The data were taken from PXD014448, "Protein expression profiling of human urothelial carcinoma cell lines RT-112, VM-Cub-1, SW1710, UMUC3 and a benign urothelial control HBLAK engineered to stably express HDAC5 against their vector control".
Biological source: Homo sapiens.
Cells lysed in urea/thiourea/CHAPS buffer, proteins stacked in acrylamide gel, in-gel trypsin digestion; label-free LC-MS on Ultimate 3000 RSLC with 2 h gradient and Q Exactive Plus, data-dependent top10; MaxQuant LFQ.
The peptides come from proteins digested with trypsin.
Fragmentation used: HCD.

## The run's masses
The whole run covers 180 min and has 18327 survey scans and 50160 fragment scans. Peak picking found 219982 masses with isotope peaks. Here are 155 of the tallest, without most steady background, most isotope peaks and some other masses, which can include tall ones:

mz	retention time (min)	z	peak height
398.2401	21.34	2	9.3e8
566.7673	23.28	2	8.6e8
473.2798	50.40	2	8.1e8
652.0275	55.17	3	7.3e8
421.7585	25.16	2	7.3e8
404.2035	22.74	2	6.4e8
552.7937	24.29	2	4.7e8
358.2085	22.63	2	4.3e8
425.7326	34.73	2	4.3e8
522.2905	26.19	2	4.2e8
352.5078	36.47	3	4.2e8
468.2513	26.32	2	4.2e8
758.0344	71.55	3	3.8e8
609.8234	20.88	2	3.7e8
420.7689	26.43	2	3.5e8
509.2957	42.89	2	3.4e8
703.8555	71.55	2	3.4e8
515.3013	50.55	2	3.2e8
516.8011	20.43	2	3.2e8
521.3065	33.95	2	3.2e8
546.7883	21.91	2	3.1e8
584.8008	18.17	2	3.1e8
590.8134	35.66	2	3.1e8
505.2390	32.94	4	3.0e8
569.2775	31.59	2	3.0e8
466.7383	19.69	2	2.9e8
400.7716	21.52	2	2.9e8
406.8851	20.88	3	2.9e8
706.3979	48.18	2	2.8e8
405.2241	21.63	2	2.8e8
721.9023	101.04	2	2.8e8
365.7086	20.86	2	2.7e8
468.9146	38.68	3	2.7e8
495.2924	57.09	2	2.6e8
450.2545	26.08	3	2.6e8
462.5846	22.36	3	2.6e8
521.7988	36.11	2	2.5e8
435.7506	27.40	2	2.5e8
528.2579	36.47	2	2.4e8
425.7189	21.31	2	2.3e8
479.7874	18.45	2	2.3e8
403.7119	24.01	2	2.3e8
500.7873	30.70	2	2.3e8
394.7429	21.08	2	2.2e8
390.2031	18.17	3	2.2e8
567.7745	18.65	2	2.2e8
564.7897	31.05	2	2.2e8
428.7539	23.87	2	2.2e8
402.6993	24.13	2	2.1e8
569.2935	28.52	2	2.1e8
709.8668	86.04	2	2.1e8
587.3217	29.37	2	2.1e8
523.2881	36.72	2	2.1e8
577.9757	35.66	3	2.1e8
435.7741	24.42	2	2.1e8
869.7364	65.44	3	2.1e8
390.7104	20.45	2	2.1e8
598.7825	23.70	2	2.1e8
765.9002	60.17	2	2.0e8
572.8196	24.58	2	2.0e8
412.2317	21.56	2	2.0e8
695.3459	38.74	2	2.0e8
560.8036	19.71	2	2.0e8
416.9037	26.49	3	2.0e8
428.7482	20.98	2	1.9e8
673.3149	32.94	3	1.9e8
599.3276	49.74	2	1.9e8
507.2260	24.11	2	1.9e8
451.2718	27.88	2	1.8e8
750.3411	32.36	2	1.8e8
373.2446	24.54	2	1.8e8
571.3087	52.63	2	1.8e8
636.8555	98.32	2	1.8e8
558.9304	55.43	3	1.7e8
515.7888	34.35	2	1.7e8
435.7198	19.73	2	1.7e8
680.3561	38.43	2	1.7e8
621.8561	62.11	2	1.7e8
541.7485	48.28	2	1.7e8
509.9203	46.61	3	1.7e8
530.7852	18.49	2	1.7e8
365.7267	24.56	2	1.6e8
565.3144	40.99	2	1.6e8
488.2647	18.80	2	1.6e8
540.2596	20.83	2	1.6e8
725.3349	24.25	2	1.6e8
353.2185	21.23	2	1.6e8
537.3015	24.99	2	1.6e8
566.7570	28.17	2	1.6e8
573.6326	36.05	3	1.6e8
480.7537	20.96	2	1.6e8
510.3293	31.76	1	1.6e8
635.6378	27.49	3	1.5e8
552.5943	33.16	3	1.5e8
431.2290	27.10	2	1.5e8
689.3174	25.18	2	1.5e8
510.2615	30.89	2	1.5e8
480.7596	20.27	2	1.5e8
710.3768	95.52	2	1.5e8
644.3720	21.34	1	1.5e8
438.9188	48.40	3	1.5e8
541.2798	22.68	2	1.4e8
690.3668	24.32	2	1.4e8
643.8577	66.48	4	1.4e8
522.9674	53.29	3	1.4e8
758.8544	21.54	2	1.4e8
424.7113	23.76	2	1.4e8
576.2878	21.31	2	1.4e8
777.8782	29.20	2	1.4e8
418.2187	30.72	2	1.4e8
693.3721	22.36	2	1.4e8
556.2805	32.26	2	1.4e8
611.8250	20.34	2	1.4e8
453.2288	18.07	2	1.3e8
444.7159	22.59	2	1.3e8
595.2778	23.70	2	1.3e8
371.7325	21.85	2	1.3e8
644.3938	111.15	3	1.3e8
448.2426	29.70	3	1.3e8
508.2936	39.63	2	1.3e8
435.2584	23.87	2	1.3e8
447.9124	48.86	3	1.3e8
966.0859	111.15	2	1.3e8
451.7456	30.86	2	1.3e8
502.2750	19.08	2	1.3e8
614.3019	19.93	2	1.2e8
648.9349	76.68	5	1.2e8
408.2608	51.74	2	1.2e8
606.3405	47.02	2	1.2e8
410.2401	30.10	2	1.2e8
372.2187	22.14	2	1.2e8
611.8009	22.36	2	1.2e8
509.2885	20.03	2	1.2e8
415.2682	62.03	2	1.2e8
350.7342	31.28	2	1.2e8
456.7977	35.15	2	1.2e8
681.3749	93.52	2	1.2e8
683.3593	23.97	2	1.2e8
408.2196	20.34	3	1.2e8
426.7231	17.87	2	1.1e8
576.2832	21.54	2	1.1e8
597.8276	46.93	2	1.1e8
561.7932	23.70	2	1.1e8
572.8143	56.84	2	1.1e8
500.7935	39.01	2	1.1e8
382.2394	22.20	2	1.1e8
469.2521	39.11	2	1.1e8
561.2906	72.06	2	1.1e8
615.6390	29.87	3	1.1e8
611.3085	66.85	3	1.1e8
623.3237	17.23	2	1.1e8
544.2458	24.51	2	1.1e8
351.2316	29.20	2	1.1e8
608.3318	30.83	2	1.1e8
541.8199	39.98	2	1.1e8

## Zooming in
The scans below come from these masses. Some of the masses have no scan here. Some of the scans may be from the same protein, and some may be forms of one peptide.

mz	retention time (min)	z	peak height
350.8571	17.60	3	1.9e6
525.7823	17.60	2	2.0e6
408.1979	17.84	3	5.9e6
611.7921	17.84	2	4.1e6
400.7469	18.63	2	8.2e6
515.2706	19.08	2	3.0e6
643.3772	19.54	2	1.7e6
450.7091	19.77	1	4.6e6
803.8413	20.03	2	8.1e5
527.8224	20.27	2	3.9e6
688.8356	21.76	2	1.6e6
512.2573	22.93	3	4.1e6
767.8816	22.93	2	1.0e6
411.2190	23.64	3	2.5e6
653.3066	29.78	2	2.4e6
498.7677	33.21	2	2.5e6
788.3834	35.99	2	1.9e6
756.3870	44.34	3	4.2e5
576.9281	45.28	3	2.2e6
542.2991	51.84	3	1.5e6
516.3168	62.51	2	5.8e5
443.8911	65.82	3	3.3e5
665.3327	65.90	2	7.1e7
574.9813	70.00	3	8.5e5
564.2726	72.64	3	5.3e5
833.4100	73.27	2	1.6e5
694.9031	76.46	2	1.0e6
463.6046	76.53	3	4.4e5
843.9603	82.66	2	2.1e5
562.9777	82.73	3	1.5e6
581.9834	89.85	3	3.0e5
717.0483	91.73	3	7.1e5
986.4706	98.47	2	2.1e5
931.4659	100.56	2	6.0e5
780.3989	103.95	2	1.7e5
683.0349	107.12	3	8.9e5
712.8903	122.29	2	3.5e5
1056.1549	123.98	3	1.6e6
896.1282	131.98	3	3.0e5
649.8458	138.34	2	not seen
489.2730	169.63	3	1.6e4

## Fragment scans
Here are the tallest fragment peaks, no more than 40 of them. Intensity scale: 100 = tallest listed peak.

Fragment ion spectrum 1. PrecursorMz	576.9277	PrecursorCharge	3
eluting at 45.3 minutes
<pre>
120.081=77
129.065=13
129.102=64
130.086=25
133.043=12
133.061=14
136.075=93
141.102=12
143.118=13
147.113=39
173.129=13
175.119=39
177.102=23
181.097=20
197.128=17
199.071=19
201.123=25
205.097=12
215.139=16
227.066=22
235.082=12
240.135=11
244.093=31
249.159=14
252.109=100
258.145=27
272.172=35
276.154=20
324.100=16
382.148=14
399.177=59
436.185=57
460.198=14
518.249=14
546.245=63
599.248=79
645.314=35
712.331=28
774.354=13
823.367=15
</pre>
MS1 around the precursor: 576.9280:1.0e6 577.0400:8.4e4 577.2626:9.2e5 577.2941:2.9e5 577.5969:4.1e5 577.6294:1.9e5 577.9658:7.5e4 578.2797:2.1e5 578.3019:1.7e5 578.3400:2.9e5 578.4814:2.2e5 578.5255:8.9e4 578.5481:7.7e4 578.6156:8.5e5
ID: (+57.02)-GHFFVEDQIYC(+57.02)EK
Match probability: 0.70
From: PDZ and LIM domain protein 1 (PDLIM1, O00151), if the peptide is right
Fragment ions: immonium F = 120.08, y1-18 = 129.10, y1-17 = 130.09, immonium C(cam) = 133.04, immonium Y = 136.08, y1 = 147.11, internal DQ = 244.09, b2 = 252.11, y2-18 = 258.15, y2 = 276.15, internal YC(+57.02) = 324.10, b3 = 399.18, y3 = 436.19, a4 = 518.25, b4 = 546.25, y4 = 599.25, b5 = 645.31, y5 = 712.33, b6 = 774.35, y6-17 = 823.37

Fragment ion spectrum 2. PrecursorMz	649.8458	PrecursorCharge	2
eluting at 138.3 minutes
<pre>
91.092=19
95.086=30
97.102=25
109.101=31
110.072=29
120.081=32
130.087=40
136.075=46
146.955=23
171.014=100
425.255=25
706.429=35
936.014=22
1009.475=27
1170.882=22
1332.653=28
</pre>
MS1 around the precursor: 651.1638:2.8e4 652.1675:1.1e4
ID: AC(+57.02)RGFLIASFR with an M+1 precursor
Match probability: 0.60
From: V-type proton ATPase 116 kDa subunit a 3 (TCIRG1, Q13488), if the peptide is right
Fragment ions: immonium F = 120.08, y6 = 706.43

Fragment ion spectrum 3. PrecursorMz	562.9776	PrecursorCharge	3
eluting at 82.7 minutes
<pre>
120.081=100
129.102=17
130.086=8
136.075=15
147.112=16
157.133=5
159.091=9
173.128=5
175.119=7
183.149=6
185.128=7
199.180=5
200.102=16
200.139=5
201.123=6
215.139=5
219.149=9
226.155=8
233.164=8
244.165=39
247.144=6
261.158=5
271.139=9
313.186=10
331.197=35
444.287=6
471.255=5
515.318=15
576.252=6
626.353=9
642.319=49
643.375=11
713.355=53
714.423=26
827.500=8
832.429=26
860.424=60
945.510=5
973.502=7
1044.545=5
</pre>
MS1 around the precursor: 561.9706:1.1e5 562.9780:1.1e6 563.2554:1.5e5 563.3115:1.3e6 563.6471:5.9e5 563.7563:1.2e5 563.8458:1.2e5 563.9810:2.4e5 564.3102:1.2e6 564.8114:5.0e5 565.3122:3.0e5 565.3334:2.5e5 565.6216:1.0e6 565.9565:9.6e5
ID: RQELDAFLAQALSPK
Match probability: 0.99
From: Constitutive coactivator of PPAR-gamma-like protein 1 (FAM120A, Q9NZB2)
Fragment ions: immonium F = 120.08, y1-18 = 129.10, y1-17 = 130.09, y1 = 147.11, internal LA-28 = 157.13, internal LS-28 = 173.13, internal LA = 185.13, internal AQ = 200.10, internal LS = 201.12, y2-18 = 226.16, internal FL-28 = 233.16, y2 = 244.17, internal FL = 261.16, internal AQA = 271.14, y3-18 = 313.19, y3 = 331.20, y5 = 515.32, y6-17 = 626.35, b5 = 642.32, y6 = 643.38, b6 = 713.36, y8 = 827.50, a7 = 832.43, b7 = 860.42, a8 = 945.51, b8 = 973.50, b9 = 1044.55

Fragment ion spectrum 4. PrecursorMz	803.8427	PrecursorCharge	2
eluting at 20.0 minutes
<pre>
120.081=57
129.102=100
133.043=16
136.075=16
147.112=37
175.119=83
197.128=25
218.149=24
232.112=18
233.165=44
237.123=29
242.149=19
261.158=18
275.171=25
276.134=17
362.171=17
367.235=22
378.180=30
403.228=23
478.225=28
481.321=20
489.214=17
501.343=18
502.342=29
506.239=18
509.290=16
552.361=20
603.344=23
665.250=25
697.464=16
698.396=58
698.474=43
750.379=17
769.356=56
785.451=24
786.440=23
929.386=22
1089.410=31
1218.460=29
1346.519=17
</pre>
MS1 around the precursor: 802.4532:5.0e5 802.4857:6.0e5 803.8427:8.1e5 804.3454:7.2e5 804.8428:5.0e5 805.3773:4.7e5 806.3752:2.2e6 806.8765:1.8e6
ID: LFQEC(+57.02)C(+57.02)PH(+57.02)STDR
Match probability: 0.70
From: Heterogeneous nuclear ribonucleoprotein K (HNRNPK, P61978), if the peptide is right
Fragment ions: immonium F = 120.08, immonium C(cam) = 133.04, y1 = 175.12, a2 = 233.17, b2 = 261.16, y4 = 478.23, y10-17^2+ = 665.25, y6 = 769.36, y7 = 929.39, y8 = 1089.41, y9 = 1218.46, y10 = 1346.52

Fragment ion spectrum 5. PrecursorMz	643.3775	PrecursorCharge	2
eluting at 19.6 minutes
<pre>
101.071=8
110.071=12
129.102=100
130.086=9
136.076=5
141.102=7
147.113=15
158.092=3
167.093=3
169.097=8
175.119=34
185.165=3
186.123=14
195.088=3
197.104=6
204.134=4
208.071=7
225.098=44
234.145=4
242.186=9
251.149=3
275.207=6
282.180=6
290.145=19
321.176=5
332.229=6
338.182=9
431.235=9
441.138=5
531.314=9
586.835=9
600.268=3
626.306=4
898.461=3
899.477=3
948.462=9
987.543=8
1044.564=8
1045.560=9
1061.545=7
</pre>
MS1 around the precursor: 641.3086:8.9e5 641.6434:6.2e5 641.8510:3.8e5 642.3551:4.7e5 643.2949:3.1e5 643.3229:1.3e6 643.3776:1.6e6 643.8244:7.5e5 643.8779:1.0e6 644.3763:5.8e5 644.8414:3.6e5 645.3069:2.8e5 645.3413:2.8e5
ID: LKGD(+57.02)DLQAIKK
Match probability: 0.35
Could also be: LKGDD(+57.02)LQAIKK [0.30]; LKGDDLQAIK(+57.02)K [0.05]
Same sequence; the site is what is uncertain.
From: Heterogeneous nuclear ribonucleoproteins C1/C2 (HNRNPC, P07910), if the peptide is right
Fragment ions for the leading candidate: immonium Q = 101.07, y1-18 = 129.10, y1-17 = 130.09, y1 = 147.11, b2 = 242.19, y2 = 275.21, b3-17 = 282.18, y10^2+ = 586.84, b8 = 898.46, y8 = 987.54, y9 = 1044.56, y9 isotope = 1045.56

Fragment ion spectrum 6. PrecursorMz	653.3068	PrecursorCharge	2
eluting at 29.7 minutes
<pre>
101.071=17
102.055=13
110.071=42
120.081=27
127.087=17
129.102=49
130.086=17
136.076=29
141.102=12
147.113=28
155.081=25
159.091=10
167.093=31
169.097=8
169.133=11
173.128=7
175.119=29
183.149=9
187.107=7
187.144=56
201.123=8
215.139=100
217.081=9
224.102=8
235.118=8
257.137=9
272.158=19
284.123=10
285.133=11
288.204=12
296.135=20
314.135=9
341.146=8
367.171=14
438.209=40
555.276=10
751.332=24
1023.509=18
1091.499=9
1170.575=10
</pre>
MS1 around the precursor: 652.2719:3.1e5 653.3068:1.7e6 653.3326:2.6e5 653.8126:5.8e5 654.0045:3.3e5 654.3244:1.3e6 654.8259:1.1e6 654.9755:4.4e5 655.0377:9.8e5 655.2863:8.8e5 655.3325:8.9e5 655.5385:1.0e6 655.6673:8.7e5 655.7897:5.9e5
ID: (+57.02)-HTAAPTDPADGPV
Match probability: 0.70
From: Proteolipid protein 2 (PLP2, Q04941), if the peptide is right
Fragment ions: immonium H = 110.07, a1 = 167.09, y2 = 215.14, y3 = 272.16, internal DPA = 284.12, b2 = 296.14, internal PTD = 314.14, internal PADG = 341.15, b3 = 367.17, b4 = 438.21, y6 = 555.28, b7 = 751.33

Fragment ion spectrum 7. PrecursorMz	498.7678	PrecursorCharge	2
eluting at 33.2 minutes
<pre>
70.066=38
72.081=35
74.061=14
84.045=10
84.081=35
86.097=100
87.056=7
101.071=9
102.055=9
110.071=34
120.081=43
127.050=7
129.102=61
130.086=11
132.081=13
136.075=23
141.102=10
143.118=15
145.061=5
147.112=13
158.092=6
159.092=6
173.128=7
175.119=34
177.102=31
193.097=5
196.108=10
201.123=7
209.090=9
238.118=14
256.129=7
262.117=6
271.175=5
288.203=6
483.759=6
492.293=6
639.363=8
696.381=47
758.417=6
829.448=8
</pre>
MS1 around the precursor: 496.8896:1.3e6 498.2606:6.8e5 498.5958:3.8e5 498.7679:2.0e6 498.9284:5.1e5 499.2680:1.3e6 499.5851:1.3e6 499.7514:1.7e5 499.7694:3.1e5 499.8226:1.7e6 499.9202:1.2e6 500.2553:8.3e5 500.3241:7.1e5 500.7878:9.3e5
ID: KGDGRHQAK
Match probability: 0.80
From: Disks large-associated protein 3 (DLGAP3, O95886), if the peptide is right
Fragment ions: immonium Q-17 = 84.05, immonium K-17 = 84.08, immonium Q = 101.07, immonium H = 110.07, y1-18 = 129.10, y1-17 = 130.09, y1 = 147.11, y2-17 = 201.12, y5 = 639.36, y6 = 696.38

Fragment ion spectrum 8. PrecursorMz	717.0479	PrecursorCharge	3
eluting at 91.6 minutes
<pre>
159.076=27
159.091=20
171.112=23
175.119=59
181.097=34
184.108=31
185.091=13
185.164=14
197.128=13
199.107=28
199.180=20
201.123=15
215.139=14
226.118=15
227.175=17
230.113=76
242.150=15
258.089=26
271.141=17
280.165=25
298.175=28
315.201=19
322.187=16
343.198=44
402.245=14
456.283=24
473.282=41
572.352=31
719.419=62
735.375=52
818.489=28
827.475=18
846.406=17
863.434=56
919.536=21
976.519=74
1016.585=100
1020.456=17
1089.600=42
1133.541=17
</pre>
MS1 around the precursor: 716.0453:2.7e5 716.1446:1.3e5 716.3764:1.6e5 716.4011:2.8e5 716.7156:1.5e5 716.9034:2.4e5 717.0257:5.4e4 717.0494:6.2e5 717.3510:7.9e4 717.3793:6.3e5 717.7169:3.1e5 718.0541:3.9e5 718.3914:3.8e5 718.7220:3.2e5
ID: (+57.02)-IKAEYEGDGIPTVFVAVAGR
Match probability: 0.75
From: Bifunctional phosphoribosylaminoimidazole carboxylase/phosphoribosylaminoimidazole succinocarboxamide synthetase (PAICS, P22234), if the peptide is right
Fragment ions: b1 = 171.11, y1 = 175.12, internal AVA = 242.15, internal PTV-18 = 280.17, internal PTV = 298.18, y4 = 402.25, y5 = 473.28, y6 = 572.35, y7 = 719.42, y8 = 818.49, y9 = 919.54, y10 = 1016.59, b9 = 1020.46, b10 = 1133.54

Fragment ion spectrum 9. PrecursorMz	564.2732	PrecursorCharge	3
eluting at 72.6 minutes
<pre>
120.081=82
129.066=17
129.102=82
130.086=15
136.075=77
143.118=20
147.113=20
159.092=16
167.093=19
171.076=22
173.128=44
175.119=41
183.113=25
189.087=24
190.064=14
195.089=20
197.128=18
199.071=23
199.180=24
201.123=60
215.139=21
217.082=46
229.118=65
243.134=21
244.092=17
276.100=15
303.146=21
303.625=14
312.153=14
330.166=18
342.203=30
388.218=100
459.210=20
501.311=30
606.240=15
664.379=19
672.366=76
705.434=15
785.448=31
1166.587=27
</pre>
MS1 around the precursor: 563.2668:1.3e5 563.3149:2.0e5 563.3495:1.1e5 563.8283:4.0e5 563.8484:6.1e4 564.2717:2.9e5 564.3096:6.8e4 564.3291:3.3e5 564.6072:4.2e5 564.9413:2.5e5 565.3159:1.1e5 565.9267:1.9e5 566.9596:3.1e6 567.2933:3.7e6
ID: (+57.02)-C(+57.02)LGHPEEFYNLVR
Match probability: 0.25
Could also be: C(+57.02)LGH(+57.02)PEEFYNLVR [0.10]
Same sequence; the site is what is uncertain.
From: Squalene synthase (FDFT1, P37268), if the peptide is right
Fragment ions for the leading candidate: immonium F = 120.08, immonium Y = 136.08, y1 = 175.12, a1 = 190.06, a2 = 303.15, y4 = 501.31, y5 = 664.38, y9 = 1166.59

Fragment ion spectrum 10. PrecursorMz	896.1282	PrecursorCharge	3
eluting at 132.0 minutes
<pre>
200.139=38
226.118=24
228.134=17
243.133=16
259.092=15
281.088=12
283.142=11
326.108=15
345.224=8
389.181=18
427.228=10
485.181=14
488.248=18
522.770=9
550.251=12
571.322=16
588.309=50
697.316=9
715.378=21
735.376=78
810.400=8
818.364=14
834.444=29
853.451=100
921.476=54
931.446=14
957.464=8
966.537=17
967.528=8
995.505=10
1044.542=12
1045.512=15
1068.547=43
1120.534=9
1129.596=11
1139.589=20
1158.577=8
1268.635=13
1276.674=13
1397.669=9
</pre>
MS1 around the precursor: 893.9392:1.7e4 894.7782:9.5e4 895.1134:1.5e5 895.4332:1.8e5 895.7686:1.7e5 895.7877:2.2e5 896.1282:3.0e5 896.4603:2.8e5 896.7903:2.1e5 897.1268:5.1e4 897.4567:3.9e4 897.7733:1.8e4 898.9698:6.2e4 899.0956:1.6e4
ID: TSWINLKQSIADRQNALEAE(+57.02)WR
Match probability: 0.10
Could also be: TSWINLKQSIADRQNALE(+57.02)AEWR [0.10]; TSWINLK(+57.02)QSIADRQNALEAEWR [0.10]
Same sequence; the site is what is uncertain.
From: Utrophin (UTRN, P46939), if the peptide is right
Fragment ions for the leading candidate: b4 = 488.25, b6 = 715.38, y7 = 931.45, y8 = 1045.51

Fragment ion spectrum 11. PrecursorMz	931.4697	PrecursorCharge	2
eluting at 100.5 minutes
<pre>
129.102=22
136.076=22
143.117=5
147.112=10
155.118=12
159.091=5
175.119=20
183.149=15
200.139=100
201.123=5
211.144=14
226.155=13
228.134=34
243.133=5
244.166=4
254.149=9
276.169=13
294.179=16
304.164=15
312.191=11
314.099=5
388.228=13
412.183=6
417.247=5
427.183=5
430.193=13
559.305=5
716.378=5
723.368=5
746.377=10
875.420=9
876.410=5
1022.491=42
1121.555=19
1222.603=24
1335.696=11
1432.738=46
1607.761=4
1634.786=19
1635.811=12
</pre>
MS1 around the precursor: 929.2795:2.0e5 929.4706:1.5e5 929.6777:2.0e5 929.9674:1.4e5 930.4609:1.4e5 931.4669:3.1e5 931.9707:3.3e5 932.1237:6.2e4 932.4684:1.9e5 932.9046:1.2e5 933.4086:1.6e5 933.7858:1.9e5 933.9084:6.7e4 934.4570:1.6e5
ID: (+57.02)-GISDPLTVFEQTEAAAR
Match probability: 0.70
From: Alkyldihydroxyacetonephosphate synthase, peroxisomal (AGPS, O00116), if the peptide is right
Fragment ions: y1 = 175.12, internal PL-28 = 183.15, a2 = 200.14, internal IS = 201.12, internal PL = 211.14, b2 = 228.13, internal PLT-18 = 294.18, internal PLT = 312.19, y4 = 388.23, b4-18 = 412.18, b4 = 430.19, b7-18 = 723.37, y7 = 746.38, y8 = 875.42, y9 = 1022.49, y10 = 1121.56, y11 = 1222.60, y12 = 1335.70, y13 = 1432.74, y15 = 1634.79

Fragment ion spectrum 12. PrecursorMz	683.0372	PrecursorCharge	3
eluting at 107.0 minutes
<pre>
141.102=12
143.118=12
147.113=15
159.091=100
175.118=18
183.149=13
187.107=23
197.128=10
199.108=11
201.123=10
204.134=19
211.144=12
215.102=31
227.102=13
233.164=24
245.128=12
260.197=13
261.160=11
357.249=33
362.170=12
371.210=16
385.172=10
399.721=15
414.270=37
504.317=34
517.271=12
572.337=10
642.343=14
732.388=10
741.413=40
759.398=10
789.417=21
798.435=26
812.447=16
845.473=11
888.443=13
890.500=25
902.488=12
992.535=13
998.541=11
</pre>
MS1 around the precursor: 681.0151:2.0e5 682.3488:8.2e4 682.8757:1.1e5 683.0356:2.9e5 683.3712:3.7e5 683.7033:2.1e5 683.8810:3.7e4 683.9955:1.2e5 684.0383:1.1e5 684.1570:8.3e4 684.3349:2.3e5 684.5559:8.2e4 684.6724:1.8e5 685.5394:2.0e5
ID: (+57.02)-KEDLVFIFWAPESAPLK
Match probability: 0.55
Could also be: K(+57.02)EDLVFIFWAPESAPLK [0.10]
Same sequence; the site is what is uncertain.
From: Cofilin-1 (CFL1, P23528) (or a close relative), if the peptide is right
Fragment ions for the leading candidate: y1 = 147.11, immonium W = 159.09, y2 = 260.20, y3 = 357.25, y7^2+ = 371.21, internal APES = 385.17, b5 = 642.34, y7 = 741.41, b6 = 789.42, y8 = 812.45, b7 = 902.49, y9 = 998.54

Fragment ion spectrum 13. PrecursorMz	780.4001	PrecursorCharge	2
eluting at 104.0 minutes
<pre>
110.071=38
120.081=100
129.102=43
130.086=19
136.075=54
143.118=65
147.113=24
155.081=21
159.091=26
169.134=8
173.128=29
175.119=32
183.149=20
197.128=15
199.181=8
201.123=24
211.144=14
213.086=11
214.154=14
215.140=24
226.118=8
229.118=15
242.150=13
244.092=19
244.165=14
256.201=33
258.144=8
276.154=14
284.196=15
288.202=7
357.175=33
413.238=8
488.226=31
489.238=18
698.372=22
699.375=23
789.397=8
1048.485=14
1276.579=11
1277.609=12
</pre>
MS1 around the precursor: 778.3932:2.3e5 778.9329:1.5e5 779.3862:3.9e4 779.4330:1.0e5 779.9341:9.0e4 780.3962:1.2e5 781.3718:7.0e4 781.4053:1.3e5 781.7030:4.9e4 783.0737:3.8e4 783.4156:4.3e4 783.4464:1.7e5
ID: (+57.02)-ILEVC(+57.02)VWDAELR
Match probability: 0.65
From: DnaJ homolog subfamily C member 3 (DNAJC3, Q13217), if the peptide is right
Fragment ions: a1 = 143.12, immonium W = 159.09, y1 = 175.12, a2 = 256.20, b2 = 284.20, y2 = 288.20, b3 = 413.24, y8 = 1048.49

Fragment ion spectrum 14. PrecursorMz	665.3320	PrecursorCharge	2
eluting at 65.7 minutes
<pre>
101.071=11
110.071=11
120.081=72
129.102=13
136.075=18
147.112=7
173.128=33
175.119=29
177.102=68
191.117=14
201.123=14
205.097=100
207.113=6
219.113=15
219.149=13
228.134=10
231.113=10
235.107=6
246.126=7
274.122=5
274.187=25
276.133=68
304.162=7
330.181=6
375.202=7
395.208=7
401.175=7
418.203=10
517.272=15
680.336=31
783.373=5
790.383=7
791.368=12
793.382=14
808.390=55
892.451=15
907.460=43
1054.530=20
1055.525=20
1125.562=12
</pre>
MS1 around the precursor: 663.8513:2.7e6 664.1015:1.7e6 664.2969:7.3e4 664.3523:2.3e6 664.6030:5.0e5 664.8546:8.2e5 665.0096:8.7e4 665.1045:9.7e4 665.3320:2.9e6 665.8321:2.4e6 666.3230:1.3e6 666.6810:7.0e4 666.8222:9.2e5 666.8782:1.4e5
ID: GFAFVQYVNER
Match probability: 0.99
From: Heterogeneous nuclear ribonucleoproteins C1/C2 (HNRNPC, P07910)
Fragment ions: immonium Q = 101.07, immonium F = 120.08, immonium Y = 136.08, y1 = 175.12, a2 = 177.10, internal FA-28 = 191.12, b2 = 205.10, internal FA = 219.11, internal VQ = 228.13, b3 = 276.13, y2 = 304.16, internal FVQ = 375.20, y3-17 = 401.18, y3 = 418.20, y4 = 517.27, y5 = 680.34, y6-18 = 790.38, y6-17 = 791.37, y6 = 808.39, y7 = 907.46, y8 = 1054.53, y8 isotope = 1055.53, y9 = 1125.56

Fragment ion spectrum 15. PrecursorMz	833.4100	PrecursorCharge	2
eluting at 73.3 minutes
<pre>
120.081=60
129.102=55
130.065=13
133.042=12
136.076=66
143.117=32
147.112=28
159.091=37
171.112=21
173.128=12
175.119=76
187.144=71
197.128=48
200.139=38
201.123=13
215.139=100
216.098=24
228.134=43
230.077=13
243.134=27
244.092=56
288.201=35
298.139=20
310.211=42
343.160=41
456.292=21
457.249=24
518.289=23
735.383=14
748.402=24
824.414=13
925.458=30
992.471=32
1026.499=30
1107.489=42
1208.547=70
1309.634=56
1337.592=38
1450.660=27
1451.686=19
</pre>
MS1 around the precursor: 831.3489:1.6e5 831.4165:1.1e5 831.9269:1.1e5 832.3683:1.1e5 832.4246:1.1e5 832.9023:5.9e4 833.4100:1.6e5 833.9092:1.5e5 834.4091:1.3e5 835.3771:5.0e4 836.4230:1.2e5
ID: NLEPWTTYC(+57.02)VQVR
Match probability: 0.95
From: Interleukin-10 receptor subunit beta (IL10RB, Q08334)
Fragment ions: immonium C(cam) = 133.04, immonium Y = 136.08, immonium W = 159.09, y1 = 175.12, a2 = 200.14, b2 = 228.13, y6 = 824.41, y7 = 925.46, y8 = 1026.50, y10 = 1309.63
Probable co-eluting peptide: ITLETDEDMVTEIR, 2+, precursor 832.91. Ions: b2 = 215.14, y2 = 288.20, y4 = 518.29, y6 = 748.40, y8 = 992.47, y10 = 1208.55, y11 = 1337.59

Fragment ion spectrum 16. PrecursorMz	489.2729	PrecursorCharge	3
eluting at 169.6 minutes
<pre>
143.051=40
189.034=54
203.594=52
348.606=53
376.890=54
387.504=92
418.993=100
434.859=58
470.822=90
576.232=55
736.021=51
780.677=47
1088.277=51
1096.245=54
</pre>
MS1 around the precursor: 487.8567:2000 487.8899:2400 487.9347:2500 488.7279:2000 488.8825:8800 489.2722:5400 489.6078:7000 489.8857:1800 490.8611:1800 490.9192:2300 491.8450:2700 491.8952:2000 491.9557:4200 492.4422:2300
ID: NQYTNTKLEVKK
Match probability: 0.60
From: RNA-binding protein 27 (RBM27, Q9P2N5), if the peptide is right
Fragment ions: none made

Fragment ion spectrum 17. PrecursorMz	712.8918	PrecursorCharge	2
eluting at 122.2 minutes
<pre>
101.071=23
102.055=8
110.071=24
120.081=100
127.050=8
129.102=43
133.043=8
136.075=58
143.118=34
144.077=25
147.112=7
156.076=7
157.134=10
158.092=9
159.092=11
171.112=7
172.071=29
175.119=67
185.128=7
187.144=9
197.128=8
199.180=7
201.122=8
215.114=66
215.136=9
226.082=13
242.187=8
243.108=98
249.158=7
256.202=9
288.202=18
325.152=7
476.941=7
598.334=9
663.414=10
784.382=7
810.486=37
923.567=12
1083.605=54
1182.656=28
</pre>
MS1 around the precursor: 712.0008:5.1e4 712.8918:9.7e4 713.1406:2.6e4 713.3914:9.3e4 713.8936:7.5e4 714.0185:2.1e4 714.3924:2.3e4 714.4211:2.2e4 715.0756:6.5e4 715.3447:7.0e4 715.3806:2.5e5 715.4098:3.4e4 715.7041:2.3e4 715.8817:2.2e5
ID: (+57.02)-NAVC(+57.02)IFYLVLR
Match probability: 0.60
From: Squalene synthase (FDFT1, P37268), if the peptide is right
Fragment ions: immonium F = 120.08, immonium C(cam) = 133.04, immonium Y = 136.08, internal AV-28 = 143.12, a1 = 144.08, y1-17 = 158.09, internal AV = 171.11, b1 = 172.07, y1 = 175.12, a2 = 215.11, b2-17 = 226.08, b2 = 243.11, y2 = 288.20, b3-17 = 325.15, y5 = 663.41, y6 = 810.49, y7 = 923.57, y8 = 1083.61, y9 = 1182.66

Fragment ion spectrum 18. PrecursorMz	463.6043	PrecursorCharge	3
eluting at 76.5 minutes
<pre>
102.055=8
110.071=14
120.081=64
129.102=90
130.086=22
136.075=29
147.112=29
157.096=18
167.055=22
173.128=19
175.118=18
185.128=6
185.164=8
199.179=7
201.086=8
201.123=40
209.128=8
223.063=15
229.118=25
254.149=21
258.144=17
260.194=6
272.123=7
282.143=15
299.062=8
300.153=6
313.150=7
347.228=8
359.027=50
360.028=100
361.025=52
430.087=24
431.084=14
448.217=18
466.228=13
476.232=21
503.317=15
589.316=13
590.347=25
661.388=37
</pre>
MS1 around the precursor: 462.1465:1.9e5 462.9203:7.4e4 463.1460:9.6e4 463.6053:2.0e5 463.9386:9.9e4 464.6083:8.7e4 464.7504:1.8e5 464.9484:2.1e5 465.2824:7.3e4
ID: EAVTTLIASGVSIK
Match probability: 0.99
From: Calcium-transporting ATPase type 2C member 1 (ATP2C1, P98194)
Fragment ions: a1 = 102.06, y1-18 = 129.10, y1-17 = 130.09, y1 = 147.11, b2 = 201.09, y2 = 260.19, b3-18 = 282.14, b3 = 300.15, y3 = 347.23, y5 = 503.32, y6 = 590.35, y7 = 661.39

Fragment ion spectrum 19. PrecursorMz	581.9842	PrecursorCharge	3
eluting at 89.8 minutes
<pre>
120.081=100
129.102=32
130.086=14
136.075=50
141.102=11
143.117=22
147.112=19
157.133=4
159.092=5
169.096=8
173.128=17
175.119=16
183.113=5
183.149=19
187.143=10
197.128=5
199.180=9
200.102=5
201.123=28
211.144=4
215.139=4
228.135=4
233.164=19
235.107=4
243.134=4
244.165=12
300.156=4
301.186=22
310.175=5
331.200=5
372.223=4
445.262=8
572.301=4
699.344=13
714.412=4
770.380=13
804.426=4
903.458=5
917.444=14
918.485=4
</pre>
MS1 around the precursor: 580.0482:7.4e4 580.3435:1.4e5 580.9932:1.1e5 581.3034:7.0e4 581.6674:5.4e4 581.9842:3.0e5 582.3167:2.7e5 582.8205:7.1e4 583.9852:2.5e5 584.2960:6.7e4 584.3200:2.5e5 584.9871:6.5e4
Relative to scan 3, the neutral mass is about 57.02 Da heavier. The peaks in common include that scan's y1, y2 and y3. Shifted by that mass: scan 3's b5 to 699.34, b6 to 770.38, b7 to 917.44.
ID: (+57.02)-RQELDAFLAQALSPK
Match probability: 0.70
From: Constitutive coactivator of PPAR-gamma-like protein 1 (FAM120A, Q9NZB2), if the peptide is right
Fragment ions: immonium F = 120.08, y1-18 = 129.10, y1-17 = 130.09, y1 = 147.11, y2 = 244.17, internal LDA = 300.16, y3 = 331.20, y11-17^2+ = 572.30, b5 = 699.34, y7 = 714.41, b6 = 770.38, b7 = 917.44

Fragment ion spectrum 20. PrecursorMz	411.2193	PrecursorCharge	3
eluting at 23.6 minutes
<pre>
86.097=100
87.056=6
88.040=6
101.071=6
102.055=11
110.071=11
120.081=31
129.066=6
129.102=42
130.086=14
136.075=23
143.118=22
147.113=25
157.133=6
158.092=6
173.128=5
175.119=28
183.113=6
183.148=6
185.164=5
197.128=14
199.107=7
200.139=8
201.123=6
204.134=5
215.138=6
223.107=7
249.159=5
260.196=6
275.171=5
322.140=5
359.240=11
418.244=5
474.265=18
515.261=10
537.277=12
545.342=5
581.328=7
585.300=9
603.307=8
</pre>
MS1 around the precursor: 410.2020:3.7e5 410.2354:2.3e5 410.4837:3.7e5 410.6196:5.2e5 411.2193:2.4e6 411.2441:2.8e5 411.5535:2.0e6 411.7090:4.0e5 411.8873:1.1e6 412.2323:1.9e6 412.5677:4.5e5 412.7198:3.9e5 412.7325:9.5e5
ID: KAFANPEDALR
Match probability: 0.99
From: Prostaglandin E synthase (PTGES, O14684)
Fragment ions: immonium L/I = 86.10, immonium N = 87.06, immonium D = 88.04, immonium E = 102.06, immonium F = 120.08, y1-17 = 158.09, y1 = 175.12, b2-17 = 183.11, b2 = 200.14, y3 = 359.24, b4 = 418.24, y4 = 474.27, b5-17 = 515.26, y5-18 = 585.30, y5 = 603.31

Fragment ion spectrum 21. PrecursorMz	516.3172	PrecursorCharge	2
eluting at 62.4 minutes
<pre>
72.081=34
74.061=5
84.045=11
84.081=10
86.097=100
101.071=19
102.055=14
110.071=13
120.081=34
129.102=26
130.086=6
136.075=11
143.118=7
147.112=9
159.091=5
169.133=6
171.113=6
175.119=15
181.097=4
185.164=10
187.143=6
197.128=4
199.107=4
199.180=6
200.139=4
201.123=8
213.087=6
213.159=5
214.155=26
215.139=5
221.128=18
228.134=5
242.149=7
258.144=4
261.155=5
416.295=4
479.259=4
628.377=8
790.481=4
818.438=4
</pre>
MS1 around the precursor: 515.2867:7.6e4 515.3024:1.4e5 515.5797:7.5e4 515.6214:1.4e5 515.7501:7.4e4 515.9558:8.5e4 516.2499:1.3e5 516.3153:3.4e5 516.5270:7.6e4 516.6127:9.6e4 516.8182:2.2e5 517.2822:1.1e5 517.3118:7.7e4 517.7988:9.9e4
ID: (+57.02)-AILVVFANK
Match probability: 0.55
From: ADP-ribosylation factor-like protein 1 (ARL1, P40616), if the peptide is right
Fragment ions: immonium V = 72.08, immonium K-17 = 84.08, immonium L/I = 86.10, a1 = 101.07, immonium F = 120.08, y1-18 = 129.10, y1-17 = 130.09, y1 = 147.11, internal LV-28 = 185.16, internal LV = 213.16, a2 = 214.16, b2 = 242.15, y2 = 261.16, y4 = 479.26, y7 = 790.48

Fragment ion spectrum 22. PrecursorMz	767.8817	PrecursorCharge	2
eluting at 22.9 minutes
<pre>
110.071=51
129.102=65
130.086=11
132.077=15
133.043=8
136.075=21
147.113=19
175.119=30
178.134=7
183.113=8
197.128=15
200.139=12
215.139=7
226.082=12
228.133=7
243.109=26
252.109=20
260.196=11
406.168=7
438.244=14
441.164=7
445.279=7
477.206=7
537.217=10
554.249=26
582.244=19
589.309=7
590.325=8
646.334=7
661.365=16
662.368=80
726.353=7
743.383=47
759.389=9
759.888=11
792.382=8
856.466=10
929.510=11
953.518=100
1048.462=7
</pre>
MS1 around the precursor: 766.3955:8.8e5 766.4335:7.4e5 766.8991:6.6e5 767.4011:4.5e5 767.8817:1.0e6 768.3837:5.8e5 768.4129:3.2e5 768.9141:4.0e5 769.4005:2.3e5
ID: IGC(+57.02)NHPLPGPGPYR
Match probability: 0.90
From: Uroplakin-3b-like protein 1 (UPK3BL1, B0FP48)
Fragment ions: immonium H = 110.07, immonium C(cam) = 133.04, immonium Y = 136.08, y1 = 175.12, internal NH = 252.11, a5 = 554.25, b5 = 582.24, y5 = 589.31, y6 = 646.33, y7-17 = 726.35, y7 = 743.38, b7 = 792.38, y8 = 856.47, y9 = 953.52

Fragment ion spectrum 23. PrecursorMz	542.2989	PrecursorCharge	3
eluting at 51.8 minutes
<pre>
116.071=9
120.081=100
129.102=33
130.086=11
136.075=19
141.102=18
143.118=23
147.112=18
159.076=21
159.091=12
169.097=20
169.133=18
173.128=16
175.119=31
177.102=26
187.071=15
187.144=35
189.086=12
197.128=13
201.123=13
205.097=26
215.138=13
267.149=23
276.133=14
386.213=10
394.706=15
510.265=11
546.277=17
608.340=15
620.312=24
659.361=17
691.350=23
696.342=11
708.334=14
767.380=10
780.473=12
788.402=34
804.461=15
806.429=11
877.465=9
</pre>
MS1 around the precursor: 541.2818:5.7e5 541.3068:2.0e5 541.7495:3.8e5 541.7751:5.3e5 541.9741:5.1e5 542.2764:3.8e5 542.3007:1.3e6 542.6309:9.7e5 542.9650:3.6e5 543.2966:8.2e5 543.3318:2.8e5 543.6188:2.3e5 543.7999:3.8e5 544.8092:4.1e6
ID: (+57.02)-GGQTHLGLPVFNTVK
Match probability: 0.30
Could also be: GGQTH(+57.02)LGLPVFNTVK [0.05]
Same sequence; the site is what is uncertain.
From: Succinate--CoA ligase [ADP/GDP-forming] subunit alpha, mitochondrial (SUCLG1, P53597), if the peptide is right
Fragment ions for the leading candidate: immonium F = 120.08, y1-18 = 129.10, y1-17 = 130.09, y1 = 147.11, y5 = 608.34, b7 = 708.33, y7 = 804.46

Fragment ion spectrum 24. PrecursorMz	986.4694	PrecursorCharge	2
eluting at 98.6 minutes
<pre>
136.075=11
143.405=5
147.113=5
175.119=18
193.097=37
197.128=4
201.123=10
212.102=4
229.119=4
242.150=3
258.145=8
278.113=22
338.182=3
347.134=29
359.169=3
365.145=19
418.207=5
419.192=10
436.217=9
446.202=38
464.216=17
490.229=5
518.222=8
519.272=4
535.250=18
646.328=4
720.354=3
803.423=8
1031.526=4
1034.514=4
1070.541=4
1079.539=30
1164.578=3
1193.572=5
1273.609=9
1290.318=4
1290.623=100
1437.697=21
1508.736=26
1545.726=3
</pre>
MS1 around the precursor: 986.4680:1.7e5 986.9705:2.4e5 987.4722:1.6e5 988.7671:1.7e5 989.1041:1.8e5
ID: (+57.02)-YGSVAFPNFEQGVAC(+57.02)LR
Match probability: 0.70
From: Alkyldihydroxyacetonephosphate synthase, peroxisomal (AGPS, O00116), if the peptide is right
Fragment ions: immonium Y = 136.08, y1 = 175.12, a1 = 193.10, internal PN = 212.10, internal SVA = 258.15, b2 = 278.11, b3-18 = 347.13, b3 = 365.15, a4 = 436.22, b4-18 = 446.20, b4 = 464.22, y4 = 519.27, b5 = 535.25, y7 = 803.42, y9 = 1079.54, y10 = 1193.57, y11-17 = 1273.61, y11 = 1290.62, y12 = 1437.70, y13 = 1508.74

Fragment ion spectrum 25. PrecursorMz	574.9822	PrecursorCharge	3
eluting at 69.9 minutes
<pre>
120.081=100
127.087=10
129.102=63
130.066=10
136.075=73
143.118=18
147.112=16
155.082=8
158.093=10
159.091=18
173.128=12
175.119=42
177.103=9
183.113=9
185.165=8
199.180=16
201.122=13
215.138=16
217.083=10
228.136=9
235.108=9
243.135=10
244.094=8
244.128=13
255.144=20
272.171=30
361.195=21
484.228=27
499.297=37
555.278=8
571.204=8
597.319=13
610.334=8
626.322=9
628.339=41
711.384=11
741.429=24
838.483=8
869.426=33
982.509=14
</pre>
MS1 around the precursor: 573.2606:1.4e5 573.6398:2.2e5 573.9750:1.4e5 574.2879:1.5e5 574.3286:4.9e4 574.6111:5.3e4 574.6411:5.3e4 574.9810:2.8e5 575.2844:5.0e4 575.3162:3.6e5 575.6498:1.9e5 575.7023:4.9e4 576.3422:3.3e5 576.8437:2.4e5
ID: (+57.02)-AFAHITGGGLLENIPR
Match probability: 0.55
Could also be: AFAH(+57.02)ITGGGLLENIPR [0.15]
Same sequence; the site is what is uncertain.
From: Trifunctional purine biosynthetic protein adenosine-3 (GART, P22102), if the peptide is right
Fragment ions for the leading candidate: immonium F = 120.08, y1-17 = 158.09, y1 = 175.12, internal IT = 215.14, internal NI = 228.14, internal LE = 243.14, internal EN = 244.09, y2-17 = 255.14, y2 = 272.17, b4 = 484.23, y4 = 499.30, b5 = 597.32, y5-18 = 610.33, y5 = 628.34, y6 = 741.43, b9 = 869.43, b10 = 982.51

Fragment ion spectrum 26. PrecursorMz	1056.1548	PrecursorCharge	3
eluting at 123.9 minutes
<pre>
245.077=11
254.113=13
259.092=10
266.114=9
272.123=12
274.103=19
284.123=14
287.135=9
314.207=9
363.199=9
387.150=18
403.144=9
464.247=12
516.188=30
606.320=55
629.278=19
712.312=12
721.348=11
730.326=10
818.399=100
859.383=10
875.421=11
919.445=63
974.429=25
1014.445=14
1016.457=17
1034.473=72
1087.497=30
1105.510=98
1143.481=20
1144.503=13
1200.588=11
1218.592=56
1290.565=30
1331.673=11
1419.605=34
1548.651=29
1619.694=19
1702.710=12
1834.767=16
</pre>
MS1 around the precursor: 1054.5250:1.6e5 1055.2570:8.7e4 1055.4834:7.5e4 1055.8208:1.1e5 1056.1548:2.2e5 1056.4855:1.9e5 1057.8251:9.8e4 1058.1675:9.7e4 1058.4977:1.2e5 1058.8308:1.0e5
ID: unknown

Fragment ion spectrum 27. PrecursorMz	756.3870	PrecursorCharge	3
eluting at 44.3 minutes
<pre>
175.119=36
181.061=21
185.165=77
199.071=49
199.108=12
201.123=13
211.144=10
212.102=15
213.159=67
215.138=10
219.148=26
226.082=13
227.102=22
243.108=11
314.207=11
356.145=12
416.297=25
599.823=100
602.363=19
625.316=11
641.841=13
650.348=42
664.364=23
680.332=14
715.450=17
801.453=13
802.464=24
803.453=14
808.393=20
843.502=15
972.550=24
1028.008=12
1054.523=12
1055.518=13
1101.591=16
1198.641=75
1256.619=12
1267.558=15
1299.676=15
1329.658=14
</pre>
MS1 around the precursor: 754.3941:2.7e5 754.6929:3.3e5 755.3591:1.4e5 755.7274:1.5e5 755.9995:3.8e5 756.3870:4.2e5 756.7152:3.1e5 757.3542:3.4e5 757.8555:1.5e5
ID: IVGC(+57.02)SVH(+57.02)KGFAFVQYVNER
Match probability: 0.25
Could also be: IVGC(+57.02)SVHK(+57.02)GFAFVQYVNER [0.10]
Same sequence; the site is what is uncertain.
From: Heterogeneous nuclear ribonucleoproteins C1/C2 (HNRNPC, P07910), if the peptide is right
Fragment ions for the leading candidate: y1 = 175.12, a2 = 185.17, b2 = 213.16, y5 = 680.33, y6 = 808.39, y8 = 1054.52, y8 isotope = 1055.52, y11 = 1329.66

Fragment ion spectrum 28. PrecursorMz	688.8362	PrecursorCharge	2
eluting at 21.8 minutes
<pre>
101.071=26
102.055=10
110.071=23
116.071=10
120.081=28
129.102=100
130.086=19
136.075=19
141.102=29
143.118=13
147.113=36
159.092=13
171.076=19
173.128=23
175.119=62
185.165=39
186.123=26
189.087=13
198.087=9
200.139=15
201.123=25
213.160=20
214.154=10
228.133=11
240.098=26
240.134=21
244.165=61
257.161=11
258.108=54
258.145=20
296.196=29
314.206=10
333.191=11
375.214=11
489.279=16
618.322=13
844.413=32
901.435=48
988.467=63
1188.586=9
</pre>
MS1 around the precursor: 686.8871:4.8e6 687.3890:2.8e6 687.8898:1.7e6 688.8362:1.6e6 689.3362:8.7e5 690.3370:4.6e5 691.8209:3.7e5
ID: STSLSGPEEAGSVR
Match probability: 0.99
From: Uroplakin-3b-like protein 1 (UPK3BL1, B0FP48)
Fragment ions: immonium E = 102.06, b2-18 = 171.08, y1 = 175.12, b2 = 189.09, internal LSG-18 = 240.13, y2-17 = 257.16, b3-18 = 258.11, internal LSG = 258.15, y5 = 489.28, y6 = 618.32, y8 = 844.41, y9 = 901.44, y10 = 988.47, y12 = 1188.59

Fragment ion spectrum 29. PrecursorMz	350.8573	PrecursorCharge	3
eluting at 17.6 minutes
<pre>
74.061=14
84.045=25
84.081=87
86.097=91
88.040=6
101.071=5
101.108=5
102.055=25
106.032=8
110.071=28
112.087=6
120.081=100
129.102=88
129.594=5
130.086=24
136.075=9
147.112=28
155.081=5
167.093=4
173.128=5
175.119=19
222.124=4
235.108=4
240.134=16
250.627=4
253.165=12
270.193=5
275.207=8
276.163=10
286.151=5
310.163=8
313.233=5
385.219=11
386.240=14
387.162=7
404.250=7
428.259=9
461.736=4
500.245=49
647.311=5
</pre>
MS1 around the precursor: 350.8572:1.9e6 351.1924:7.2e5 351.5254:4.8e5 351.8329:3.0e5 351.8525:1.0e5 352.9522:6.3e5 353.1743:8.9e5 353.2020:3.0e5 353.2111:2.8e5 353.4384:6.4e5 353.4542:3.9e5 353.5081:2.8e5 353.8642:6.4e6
ID: LRDDFEKK
Match probability: 0.99
From: Thyroid hormone receptor-associated protein 3 (THRAP3, Q9Y2W1)
Fragment ions: y1^2+ = 74.06, immonium E-18 = 84.05, immonium K-17 = 84.08, immonium L/I = 86.10, immonium D = 88.04, immonium K = 101.11, immonium E = 102.06, immonium R-17 = 112.09, immonium F = 120.08, y1-18 = 129.10, y2-17^2+ = 129.59, y1-17 = 130.09, y1 = 147.11, b4^2+ = 250.63, b2-17 = 253.17, b2 = 270.19, y2 = 275.21, y4^2+ = 276.16, b3 = 385.22, y3-18 = 386.24, internal RDD = 387.16, y3 = 404.25, b4 = 500.25, b5 = 647.31

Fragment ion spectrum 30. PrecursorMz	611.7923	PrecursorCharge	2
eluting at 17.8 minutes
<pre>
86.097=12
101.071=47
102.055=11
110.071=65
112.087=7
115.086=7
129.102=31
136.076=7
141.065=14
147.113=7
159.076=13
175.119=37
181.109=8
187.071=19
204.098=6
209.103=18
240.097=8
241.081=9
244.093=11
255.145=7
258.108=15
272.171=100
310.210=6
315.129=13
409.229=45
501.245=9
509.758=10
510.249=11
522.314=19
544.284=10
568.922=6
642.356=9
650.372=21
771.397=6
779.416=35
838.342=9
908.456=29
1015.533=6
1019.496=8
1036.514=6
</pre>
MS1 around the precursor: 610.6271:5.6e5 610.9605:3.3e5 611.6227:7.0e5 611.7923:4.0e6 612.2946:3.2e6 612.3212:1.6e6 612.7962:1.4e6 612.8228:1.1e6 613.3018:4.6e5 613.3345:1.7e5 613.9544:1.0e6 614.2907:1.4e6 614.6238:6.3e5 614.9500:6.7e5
ID: ADQEEQIHPR
Match probability: 0.99
From: LIM domain and actin-binding protein 1 (LIMA1, Q9UHB6)
Fragment ions: immonium L/I = 86.10, immonium Q = 101.07, immonium E = 102.06, immonium H = 110.07, immonium R-17 = 112.09, a2 = 159.08, y1 = 175.12, b2 = 187.07, internal QE-18 = 240.10, internal DQ = 244.09, y2-17 = 255.15, internal QE = 258.11, y2 = 272.17, b3 = 315.13, y3 = 409.23, y8-18^2+ = 509.76, y8-17^2+ = 510.25, y4 = 522.31, y5 = 650.37, y6 = 779.42, y7 = 908.46, y8-17 = 1019.50, y8 = 1036.51

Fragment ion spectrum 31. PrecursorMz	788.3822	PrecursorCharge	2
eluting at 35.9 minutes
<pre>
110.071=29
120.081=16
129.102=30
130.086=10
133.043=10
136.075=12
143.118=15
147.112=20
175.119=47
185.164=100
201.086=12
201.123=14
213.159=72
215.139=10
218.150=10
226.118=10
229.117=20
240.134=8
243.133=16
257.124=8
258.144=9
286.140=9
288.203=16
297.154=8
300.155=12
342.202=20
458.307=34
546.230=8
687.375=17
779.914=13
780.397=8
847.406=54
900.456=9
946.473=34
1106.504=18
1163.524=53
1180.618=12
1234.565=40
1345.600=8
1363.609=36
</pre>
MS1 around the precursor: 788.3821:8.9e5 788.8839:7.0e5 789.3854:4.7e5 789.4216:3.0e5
ID: IVEAGC(+57.02)VC(+57.02)NDAVIR
Match probability: 0.99
From: Calcium-transporting ATPase type 2C member 1 (ATP2C1, P98194)
Fragment ions: immonium C(cam) = 133.04, y1 = 175.12, a2 = 185.16, internal EA = 201.09, internal VE-28 = 201.12, b2 = 213.16, internal VE = 229.12, internal DAV = 286.14, y2 = 288.20, internal VEA = 300.16, b3 = 342.20, y4 = 458.31, y6 = 687.38, y7 = 847.41, y8 = 946.47, y9 = 1106.50, y10 = 1163.52, y11 = 1234.57, y12-18 = 1345.60, y12 = 1363.61

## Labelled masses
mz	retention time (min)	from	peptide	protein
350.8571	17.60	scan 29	LRDDFEKK	THRAP3
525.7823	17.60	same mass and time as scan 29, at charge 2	LRDDFEKK	THRAP3
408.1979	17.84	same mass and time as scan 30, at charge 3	ADQEEQIHPR	LIMA1
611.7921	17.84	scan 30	ADQEEQIHPR	LIMA1
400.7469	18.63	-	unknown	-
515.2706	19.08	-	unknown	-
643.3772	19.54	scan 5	LKGD(+57.02)DLQAIKK (only a guess)	HNRNPC, if the peptide is right
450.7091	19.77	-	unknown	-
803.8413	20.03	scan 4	LFQEC(+57.02)C(+57.02)PH(+57.02)STDR (uncertain)	HNRNPK, if the peptide is right
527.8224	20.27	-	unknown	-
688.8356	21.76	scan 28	STSLSGPEEAGSVR	UPK3BL1
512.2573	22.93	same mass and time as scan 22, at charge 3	IGC(+57.02)NHPLPGPGPYR	UPK3BL1
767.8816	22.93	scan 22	IGC(+57.02)NHPLPGPGPYR	UPK3BL1
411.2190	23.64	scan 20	KAFANPEDALR	PTGES
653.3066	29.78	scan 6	(+57.02)-HTAAPTDPADGPV (uncertain)	PLP2, if the peptide is right
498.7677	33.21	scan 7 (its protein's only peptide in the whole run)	KGDGRHQAK (uncertain)	DLGAP3, if the peptide is right (rests on one peptide)
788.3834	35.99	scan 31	IVEAGC(+57.02)VC(+57.02)NDAVIR	ATP2C1
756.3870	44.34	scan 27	IVGC(+57.02)SVH(+57.02)KGFAFVQYVNER (only a guess)	HNRNPC, if the peptide is right
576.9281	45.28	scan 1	(+57.02)-GHFFVEDQIYC(+57.02)EK (uncertain)	PDLIM1, if the peptide is right
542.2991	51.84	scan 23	(+57.02)-GGQTHLGLPVFNTVK (only a guess)	SUCLG1, if the peptide is right
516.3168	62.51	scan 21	(+57.02)-AILVVFANK (uncertain)	ARL1, if the peptide is right
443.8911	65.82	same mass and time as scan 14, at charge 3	GFAFVQYVNER	HNRNPC
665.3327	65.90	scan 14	GFAFVQYVNER	HNRNPC
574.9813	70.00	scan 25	(+57.02)-AFAHITGGGLLENIPR (uncertain)	GART, if the peptide is right
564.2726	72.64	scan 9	(+57.02)-C(+57.02)LGHPEEFYNLVR (only a guess)	FDFT1, if the peptide is right
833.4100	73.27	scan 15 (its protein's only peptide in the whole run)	NLEPWTTYC(+57.02)VQVR	IL10RB (rests on one peptide)
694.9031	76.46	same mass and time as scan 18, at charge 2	EAVTTLIASGVSIK	ATP2C1
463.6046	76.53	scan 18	EAVTTLIASGVSIK	ATP2C1
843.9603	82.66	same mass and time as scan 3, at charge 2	RQELDAFLAQALSPK	FAM120A
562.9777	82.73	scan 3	RQELDAFLAQALSPK	FAM120A
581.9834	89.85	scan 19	(+57.02)-RQELDAFLAQALSPK (uncertain)	FAM120A, if the peptide is right
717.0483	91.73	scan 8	(+57.02)-IKAEYEGDGIPTVFVAVAGR (uncertain)	PAICS, if the peptide is right
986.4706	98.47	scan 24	(+57.02)-YGSVAFPNFEQGVAC(+57.02)LR (uncertain)	AGPS, if the peptide is right
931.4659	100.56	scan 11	(+57.02)-GISDPLTVFEQTEAAAR (uncertain)	AGPS, if the peptide is right
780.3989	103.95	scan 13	(+57.02)-ILEVC(+57.02)VWDAELR (uncertain)	DNAJC3, if the peptide is right
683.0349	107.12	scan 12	(+57.02)-KEDLVFIFWAPESAPLK (uncertain)	CFL1 (or a close relative), if the peptide is right
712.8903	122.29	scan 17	(+57.02)-NAVC(+57.02)IFYLVLR (uncertain)	FDFT1, if the peptide is right
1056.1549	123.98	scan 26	unknown	-
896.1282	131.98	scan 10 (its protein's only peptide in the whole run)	TSWINLKQSIADRQNALEAE(+57.02)WR (only a guess)	UTRN, if the peptide is right (rests on one peptide)
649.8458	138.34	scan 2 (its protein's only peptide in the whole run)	AC(+57.02)RGFLIASFR with an M+1 precursor (uncertain)	TCIRG1, if the peptide is right (rests on one peptide)
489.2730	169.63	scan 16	NQYTNTKLEVKK (uncertain)	RBM27, if the peptide is right

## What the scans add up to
- Scans 18 and 31: 2 peptides of Calcium-transporting ATPase type 2C member 1 (ATP2C1, P98194). These scans cover residues 404-417 and 554-567 of its 919 residues.
- Scans 22 and 28: 2 peptides of Uroplakin-3b-like protein 1 (UPK3BL1, B0FP48). These scans cover residues 149-162 and 234-247 of its 263 residues.